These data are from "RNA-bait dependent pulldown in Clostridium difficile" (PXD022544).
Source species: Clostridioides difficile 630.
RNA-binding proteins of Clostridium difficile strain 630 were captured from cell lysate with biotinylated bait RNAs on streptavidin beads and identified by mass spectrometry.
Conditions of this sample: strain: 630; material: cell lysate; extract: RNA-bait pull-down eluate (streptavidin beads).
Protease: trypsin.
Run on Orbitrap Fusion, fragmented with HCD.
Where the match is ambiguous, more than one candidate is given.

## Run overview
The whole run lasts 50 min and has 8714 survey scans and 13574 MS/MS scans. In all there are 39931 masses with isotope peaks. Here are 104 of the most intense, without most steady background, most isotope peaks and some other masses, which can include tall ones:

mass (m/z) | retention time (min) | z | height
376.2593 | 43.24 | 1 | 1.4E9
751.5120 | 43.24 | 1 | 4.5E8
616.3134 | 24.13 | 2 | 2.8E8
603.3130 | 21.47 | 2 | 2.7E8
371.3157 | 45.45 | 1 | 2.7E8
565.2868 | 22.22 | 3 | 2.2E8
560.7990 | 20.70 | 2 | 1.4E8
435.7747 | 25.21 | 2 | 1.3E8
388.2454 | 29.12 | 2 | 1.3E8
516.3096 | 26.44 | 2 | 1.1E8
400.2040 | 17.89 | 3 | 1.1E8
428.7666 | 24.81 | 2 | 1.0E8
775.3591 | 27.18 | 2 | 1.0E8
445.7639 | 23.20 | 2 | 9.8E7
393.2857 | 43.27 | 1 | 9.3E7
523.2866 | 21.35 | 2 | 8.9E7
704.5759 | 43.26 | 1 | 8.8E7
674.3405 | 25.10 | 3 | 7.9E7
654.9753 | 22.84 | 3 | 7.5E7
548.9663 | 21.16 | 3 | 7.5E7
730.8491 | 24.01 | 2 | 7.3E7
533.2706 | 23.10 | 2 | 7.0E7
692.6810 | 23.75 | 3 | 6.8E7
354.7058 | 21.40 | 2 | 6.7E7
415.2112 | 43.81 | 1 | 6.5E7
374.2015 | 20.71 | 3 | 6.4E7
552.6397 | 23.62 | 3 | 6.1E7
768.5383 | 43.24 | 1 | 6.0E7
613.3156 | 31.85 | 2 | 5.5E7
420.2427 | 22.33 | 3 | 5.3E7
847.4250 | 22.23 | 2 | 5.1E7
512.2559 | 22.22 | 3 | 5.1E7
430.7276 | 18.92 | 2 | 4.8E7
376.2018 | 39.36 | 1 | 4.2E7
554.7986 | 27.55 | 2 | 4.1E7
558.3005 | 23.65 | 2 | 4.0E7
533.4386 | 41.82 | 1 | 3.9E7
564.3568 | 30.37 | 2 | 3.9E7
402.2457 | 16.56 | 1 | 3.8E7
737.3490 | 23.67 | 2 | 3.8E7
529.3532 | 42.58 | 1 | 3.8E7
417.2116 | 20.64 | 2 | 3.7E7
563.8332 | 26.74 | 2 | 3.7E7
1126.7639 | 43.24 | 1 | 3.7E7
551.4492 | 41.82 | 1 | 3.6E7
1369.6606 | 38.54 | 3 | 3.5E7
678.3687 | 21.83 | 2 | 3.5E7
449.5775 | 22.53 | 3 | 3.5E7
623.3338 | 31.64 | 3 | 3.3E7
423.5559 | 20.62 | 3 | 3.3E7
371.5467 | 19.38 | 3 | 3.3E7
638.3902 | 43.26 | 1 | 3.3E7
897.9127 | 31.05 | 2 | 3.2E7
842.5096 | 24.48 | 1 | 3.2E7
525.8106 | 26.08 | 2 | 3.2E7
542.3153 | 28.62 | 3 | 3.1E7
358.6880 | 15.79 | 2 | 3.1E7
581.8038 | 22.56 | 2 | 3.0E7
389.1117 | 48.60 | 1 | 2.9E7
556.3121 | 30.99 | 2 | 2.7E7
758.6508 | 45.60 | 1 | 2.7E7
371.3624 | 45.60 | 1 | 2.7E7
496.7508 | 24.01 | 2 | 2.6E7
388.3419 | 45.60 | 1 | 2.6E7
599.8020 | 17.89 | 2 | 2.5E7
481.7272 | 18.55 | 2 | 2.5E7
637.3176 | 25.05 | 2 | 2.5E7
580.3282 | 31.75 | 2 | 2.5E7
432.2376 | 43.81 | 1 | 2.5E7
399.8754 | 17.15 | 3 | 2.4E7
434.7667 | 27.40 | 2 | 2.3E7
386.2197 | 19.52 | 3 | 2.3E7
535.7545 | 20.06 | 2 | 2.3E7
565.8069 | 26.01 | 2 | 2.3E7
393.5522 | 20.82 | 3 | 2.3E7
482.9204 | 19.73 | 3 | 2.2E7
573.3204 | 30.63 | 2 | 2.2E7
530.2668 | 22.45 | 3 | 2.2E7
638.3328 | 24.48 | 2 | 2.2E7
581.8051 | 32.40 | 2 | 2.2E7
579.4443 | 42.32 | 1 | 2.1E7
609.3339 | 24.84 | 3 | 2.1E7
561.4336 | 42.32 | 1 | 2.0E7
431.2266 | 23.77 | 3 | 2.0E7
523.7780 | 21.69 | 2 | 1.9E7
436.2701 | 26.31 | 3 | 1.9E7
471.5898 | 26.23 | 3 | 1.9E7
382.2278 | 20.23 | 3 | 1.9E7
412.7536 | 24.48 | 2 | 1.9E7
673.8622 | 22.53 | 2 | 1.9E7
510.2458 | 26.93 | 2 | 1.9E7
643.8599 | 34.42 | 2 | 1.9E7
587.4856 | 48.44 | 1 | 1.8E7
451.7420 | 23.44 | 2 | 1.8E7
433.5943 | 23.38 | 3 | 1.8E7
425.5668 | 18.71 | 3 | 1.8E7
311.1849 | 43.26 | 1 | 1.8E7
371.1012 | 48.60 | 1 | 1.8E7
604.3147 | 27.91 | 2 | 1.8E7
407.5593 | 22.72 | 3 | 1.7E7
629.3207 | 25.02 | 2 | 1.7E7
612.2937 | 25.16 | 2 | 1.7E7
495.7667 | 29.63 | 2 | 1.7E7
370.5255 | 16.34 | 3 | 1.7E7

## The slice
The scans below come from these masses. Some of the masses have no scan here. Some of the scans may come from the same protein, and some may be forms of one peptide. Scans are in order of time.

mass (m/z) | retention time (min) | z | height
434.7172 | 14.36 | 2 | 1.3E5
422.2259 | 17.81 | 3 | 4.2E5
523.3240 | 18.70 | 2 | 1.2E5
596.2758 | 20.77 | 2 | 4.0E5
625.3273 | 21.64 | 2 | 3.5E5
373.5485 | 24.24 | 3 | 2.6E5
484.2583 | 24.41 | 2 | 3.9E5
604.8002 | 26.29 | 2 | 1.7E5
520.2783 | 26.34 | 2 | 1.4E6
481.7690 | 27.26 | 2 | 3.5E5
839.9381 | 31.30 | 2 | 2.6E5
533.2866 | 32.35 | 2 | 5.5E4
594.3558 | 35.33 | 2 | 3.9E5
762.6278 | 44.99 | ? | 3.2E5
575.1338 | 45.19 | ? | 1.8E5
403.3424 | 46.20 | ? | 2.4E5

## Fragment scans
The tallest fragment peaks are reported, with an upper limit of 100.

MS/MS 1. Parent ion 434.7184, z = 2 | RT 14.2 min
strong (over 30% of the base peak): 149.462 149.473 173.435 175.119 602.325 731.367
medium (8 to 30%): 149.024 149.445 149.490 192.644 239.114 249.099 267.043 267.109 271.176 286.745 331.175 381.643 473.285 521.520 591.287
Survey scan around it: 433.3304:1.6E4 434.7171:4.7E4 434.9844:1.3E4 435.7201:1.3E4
Shortlist:
  HEENALR	0.99
Source protein: lipoate--protein ligase (lplA, Q186L0)
Interpreted peaks: y(1) = 175.119; a(2) = 239.114; b(2)-H2O = 249.099; b(2) = 267.109; y(2)-NH3 = 271.176; y(4) = 473.285; y(5) = 602.325; y(6) = 731.367

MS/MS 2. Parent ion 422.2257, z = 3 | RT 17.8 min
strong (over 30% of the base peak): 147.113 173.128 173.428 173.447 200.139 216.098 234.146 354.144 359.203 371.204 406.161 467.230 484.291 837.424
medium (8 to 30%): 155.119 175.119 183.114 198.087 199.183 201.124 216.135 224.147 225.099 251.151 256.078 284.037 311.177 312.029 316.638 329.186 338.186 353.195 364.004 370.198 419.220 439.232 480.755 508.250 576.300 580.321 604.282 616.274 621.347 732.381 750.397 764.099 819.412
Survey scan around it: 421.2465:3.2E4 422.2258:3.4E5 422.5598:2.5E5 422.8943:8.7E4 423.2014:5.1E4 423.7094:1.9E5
Shortlist:
  VTNISEHLHSK	0.99
Source protein: lipoate--protein ligase (lplA, Q186L0)
Interpreted peaks: y(1) = 147.113; a(2) = 173.128; b(2)-H2O = 183.114; b(2) = 201.124; y(2)-H2O = 216.135; y(2) = 234.146; y(5)^2+ = 311.177; internal-TNI = 329.186; internal-LHS = 338.186; y(3)-H2O = 353.195; internal-SEH = 354.144; y(3) = 371.204; y(7)^2+ = 419.220; b(8)-NH3^2+ = 439.232; internal-ISEH = 467.230; y(4) = 484.291; y(5) = 621.347; y(6)-H2O = 732.381; y(6) = 750.397; y(7)-H2O = 819.412; y(7) = 837.424

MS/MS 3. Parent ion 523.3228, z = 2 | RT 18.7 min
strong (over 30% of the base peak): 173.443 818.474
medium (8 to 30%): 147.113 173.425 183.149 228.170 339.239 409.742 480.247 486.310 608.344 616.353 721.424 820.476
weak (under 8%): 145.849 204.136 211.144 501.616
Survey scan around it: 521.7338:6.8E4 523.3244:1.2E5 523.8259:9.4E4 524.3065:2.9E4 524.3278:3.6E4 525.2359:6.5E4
Shortlist:
  VKPIKFEGK	0.99
Source protein: lipoate--protein ligase (lplA, Q186L0)
Interpreted peaks: y(1) = 147.113; y(2) = 204.136; b(2)-NH3 = 211.144; b(2) = 228.170; internal-KPI = 339.239; y(7)^2+ = 409.742; y(4) = 480.247; internal-PIKF = 486.310; y(5) = 608.344; y(6) = 721.424; y(7) = 818.474

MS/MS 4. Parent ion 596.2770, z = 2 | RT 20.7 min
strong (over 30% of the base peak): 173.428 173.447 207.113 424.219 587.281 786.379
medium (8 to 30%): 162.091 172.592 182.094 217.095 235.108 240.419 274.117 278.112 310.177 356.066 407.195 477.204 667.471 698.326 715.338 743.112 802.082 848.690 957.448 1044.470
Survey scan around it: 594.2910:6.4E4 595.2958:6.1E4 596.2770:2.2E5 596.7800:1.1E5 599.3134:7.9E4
Shortlist:
  FSGNAQYNYK	0.99
Source protein: lipoate--protein ligase (lplA, Q186L0)
Interpreted peaks: a(2) = 207.113; b(2)-H2O = 217.095; b(2) = 235.108; b(3)-H2O = 274.117; internal-YN = 278.112; y(2) = 310.177; y(3)-NH3 = 407.195; y(3) = 424.219; b(5) = 477.204; y(4) = 587.281; y(5)-NH3 = 698.326; y(5) = 715.338; y(6) = 786.379; y(8) = 957.448; y(9) = 1044.470

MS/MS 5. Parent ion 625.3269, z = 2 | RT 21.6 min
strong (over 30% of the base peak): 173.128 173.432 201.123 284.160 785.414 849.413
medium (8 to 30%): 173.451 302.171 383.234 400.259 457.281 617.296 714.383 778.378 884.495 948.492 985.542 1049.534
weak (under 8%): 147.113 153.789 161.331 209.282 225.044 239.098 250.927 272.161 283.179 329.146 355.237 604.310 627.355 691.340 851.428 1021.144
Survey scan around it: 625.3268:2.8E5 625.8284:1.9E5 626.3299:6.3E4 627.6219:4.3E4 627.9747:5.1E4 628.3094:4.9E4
Shortlist:
  SITVASSM[Oxidation]GPGVK	0.99
Source protein: Large ribosomal subunit protein uL1 (rplA, Q18CE9)
Interpreted peaks: y(1) = 147.113; a(2) = 173.128; b(2) = 201.123; internal-TVA = 272.161; b(3)-H2O = 284.160; b(3) = 302.171; b(4)-H2O = 383.234; y(4) = 400.259; y(5) = 457.281; y(6) = 604.310; y(7) = 691.340; y(8)-CH4SO = 714.383; y(8) = 778.378; y(9)-CH4SO = 785.414; y(9) = 849.413; y(10) = 948.492; y(11) = 1049.534

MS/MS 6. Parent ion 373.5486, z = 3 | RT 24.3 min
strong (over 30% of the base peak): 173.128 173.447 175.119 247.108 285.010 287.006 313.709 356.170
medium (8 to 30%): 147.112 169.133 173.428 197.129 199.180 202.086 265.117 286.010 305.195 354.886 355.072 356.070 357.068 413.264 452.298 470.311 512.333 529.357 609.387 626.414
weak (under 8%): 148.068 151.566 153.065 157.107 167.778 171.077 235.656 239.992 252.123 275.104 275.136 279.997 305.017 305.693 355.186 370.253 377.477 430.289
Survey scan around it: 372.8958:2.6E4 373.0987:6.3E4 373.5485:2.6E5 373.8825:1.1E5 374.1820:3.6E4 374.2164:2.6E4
Shortlist:
  EYSIPVVRR	0.90
Source protein: lipoate--protein ligase (lplA, Q186L0)
Interpreted peaks: y(1)-H2O = 157.107; y(1) = 175.119; a(2) = 265.117; b(2)-H2O = 275.104; y(5)-NH3^2+ = 305.195; y(5)^2+ = 313.709; y(6)^2+ = 370.253; y(3)-NH3 = 413.264; y(3) = 430.289; internal-PVVR = 452.298; y(4)-NH3 = 512.333; y(4) = 529.357; y(5)-NH3 = 609.387; y(5) = 626.414

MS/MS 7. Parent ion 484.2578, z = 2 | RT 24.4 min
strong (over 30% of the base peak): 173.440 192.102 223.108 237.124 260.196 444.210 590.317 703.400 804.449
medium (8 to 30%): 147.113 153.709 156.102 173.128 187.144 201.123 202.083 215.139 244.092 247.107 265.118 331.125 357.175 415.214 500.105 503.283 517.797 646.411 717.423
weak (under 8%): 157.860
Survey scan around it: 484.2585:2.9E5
Shortlist:
  YTLSNELK	0.99
Source protein: lipoate--protein ligase (lplA, Q186L0)
Interpreted peaks: y(1) = 147.113; internal-LS-CO = 173.128; internal-TL-CO = 187.144; internal-LS = 201.123; internal-SN = 202.083; internal-TL = 215.139; a(2) = 237.124; internal-NE = 244.092; b(2)-H2O = 247.107; y(2) = 260.196; b(2) = 265.118; internal-SNE = 331.125; internal-NEL = 357.175; internal-LSNE = 444.210; y(4) = 503.283; y(5) = 590.317; y(6) = 703.400; y(7) = 804.449

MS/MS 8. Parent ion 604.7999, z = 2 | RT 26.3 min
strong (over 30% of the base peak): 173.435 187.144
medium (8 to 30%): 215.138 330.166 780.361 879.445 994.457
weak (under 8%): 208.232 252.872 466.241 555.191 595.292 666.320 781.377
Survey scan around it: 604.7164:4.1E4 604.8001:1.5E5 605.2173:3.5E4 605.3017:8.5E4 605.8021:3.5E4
Shortlist:
  TLDVNAEFSGR	0.99
Source protein: lipoate--protein ligase (lplA, Q186L0)
Interpreted peaks: a(2) = 187.144; b(2) = 215.138; b(3) = 330.166; y(4) = 466.241; y(5) = 595.292; y(6) = 666.320; y(7) = 780.361; y(8) = 879.445; y(9) = 994.457

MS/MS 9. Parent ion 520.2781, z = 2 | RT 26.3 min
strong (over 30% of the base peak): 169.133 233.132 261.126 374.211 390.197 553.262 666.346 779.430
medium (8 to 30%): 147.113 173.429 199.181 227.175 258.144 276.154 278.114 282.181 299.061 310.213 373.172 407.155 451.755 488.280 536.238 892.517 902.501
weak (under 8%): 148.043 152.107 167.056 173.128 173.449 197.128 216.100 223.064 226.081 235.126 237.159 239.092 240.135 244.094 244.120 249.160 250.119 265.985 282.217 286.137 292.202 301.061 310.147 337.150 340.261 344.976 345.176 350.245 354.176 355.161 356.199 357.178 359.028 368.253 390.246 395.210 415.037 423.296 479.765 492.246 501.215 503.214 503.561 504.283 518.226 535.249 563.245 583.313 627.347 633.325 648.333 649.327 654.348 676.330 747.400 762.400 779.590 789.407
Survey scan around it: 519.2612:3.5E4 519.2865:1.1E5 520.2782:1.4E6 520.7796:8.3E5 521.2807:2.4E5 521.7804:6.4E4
Shortlist:
  M[Oxidation]LLIYNEK	0.99
Source protein: lipoate--protein ligase (lplA, Q186L0)
Interpreted peaks: y(1) = 147.113; b(2)-CH4SO = 197.128; internal-LL-CO = 199.181; internal-NE-H2O = 226.081; internal-LL = 227.175; a(2) = 233.132; internal-NE = 244.094; internal-YN-CO = 250.119; y(2)-H2O = 258.144; b(2) = 261.126; y(2) = 276.154; internal-YN = 278.114; b(3)-CH4SO = 310.213; internal-LLI = 340.261; b(3)-H2O = 356.199; y(3)-NH3 = 373.172; b(3) = 374.211; y(3) = 390.197; internal-YNE = 407.155; b(4)-CH4SO = 423.296; parent-CH4SO^2+ = 488.280; internal-LIYN = 504.283; y(4)-H2O = 535.249; y(4)-NH3 = 536.238; y(4) = 553.262; y(5)-H2O = 648.333; y(5) = 666.346; y(6)-NH3 = 762.400; y(6) = 779.430; y(7) = 892.517

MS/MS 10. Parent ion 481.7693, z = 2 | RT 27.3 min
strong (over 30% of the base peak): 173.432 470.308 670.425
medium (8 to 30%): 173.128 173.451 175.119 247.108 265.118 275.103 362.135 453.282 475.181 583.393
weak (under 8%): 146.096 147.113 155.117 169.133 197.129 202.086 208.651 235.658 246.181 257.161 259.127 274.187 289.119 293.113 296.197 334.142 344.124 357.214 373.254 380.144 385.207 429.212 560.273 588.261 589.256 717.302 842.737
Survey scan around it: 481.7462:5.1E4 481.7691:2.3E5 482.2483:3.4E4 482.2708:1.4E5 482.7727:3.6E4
Against scan 6, this peptide measures about 156.10 Da lighter. Shared peaks include that scan's y(1). Moved by the same mass, divided by the ion's charge: that scan's y(3) to 274.187 (y(2) here), y(4) to 373.254 (y(3) here), y(5) to 470.308 (y(4) here), y(5)^2+ to 235.658 (y(4)^2+ here).
Shortlist:
  EYSIPVVR	0.99
Source protein: lipoate--protein ligase (lplA, Q186L0)
Interpreted peaks: internal-PV-CO = 169.133; y(1) = 175.119; internal-PV = 197.129; y(4)^2+ = 235.658; y(2)-NH3 = 257.161; a(2) = 265.118; y(2) = 274.187; b(2)-H2O = 275.103; b(2) = 293.113; internal-PVV = 296.197; b(3)-H2O = 362.135; y(3) = 373.254; b(3) = 380.144; y(4)-NH3 = 453.282; y(4) = 470.308; y(5) = 583.393; y(6) = 670.425

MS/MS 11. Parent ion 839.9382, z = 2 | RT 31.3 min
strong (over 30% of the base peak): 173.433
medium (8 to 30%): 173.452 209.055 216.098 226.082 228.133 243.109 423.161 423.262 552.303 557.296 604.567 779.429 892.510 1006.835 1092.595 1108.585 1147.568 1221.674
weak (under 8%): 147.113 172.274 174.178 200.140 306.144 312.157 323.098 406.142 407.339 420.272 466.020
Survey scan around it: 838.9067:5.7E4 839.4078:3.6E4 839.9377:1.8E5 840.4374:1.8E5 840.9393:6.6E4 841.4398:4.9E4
Shortlist:
  NQNTLSEINLEYIK	0.99
Source protein: lipoate--protein ligase (lplA, Q186L0)
Interpreted peaks: y(1) = 147.113; b(2)-NH3 = 226.082; b(2) = 243.109; y(3) = 423.262; y(4) = 552.303; y(6) = 779.429; y(7) = 892.510; y(9) = 1108.585; y(10) = 1221.674

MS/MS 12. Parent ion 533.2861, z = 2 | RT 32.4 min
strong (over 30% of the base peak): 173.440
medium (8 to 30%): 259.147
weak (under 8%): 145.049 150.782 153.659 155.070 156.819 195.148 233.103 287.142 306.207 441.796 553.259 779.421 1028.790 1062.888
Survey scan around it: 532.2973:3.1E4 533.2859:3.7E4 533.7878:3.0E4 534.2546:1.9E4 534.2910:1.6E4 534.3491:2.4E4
Compared with scan 9, the neutral mass is about 26.02 Da heavier. The peaks in common include that scan's y(4) and y(6). Moved by the same mass: scan 9's b(2) to 287.142.
Shortlist:
  [Acetyl]-MLLIYNEK	0.90
Source protein: lipoate--protein ligase (lplA, Q186L0)
Interpreted peaks: a(2) = 259.147; b(2) = 287.142; y(4) = 553.259; y(6) = 779.421

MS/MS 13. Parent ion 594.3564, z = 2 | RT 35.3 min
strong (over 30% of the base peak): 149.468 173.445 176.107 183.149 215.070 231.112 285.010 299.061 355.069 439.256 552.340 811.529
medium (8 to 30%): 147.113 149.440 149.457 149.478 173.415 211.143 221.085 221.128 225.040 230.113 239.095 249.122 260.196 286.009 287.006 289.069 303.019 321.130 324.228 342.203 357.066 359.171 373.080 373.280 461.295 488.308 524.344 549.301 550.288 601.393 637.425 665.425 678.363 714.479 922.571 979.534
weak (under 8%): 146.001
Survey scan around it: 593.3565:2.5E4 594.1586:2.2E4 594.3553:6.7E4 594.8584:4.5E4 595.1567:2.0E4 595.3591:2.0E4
Shortlist:
  FTQPIIDLLK	0.99
Source protein: lipoate--protein ligase (lplA, Q186L0)
Interpreted peaks: y(1) = 147.113; a(2) = 221.128; b(2)-H2O = 231.112; b(2) = 249.122; y(2) = 260.196; internal-PII = 324.228; internal-IID = 342.203; b(3)-H2O = 359.171; y(3) = 373.280; internal-PIID = 439.256; y(8)-H2O^2+ = 461.295; y(4) = 488.308; internal-PIIDL = 552.340; y(5) = 601.393; internal-PIIDLL = 665.425; y(6) = 714.479; y(7) = 811.529; y(8)-NH3 = 922.571

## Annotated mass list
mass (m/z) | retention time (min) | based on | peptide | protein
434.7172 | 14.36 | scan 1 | HEENALR | lplA
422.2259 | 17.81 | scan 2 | VTNISEHLHSK | lplA
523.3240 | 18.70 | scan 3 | VKPIKFEGK | lplA
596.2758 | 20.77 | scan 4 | FSGNAQYNYK | lplA
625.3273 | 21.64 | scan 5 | SITVASSM[Oxidation]GPGVK | rplA
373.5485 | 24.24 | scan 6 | EYSIPVVRR | lplA
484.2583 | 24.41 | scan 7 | YTLSNELK | lplA
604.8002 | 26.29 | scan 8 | TLDVNAEFSGR | lplA
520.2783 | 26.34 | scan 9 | M[Oxidation]LLIYNEK | lplA
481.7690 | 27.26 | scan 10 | EYSIPVVR | lplA
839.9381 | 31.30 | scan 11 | NQNTLSEINLEYIK | lplA
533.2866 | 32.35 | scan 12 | [Acetyl]-MLLIYNEK | lplA
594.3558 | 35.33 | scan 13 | FTQPIIDLLK | lplA
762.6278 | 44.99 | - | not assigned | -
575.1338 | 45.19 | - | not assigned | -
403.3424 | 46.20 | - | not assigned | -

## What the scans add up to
- Scans 1, 2, 3, 4, 6, 7, 8, 9, 10, 11, 12 and 13: 11 peptides of lipoate--protein ligase (lplA, Q186L0). These scans cover residues 1-8, 44-66, 98-118, 128-137, 161-169, 178-188, 243-250 and 294-300 of its 328 residues.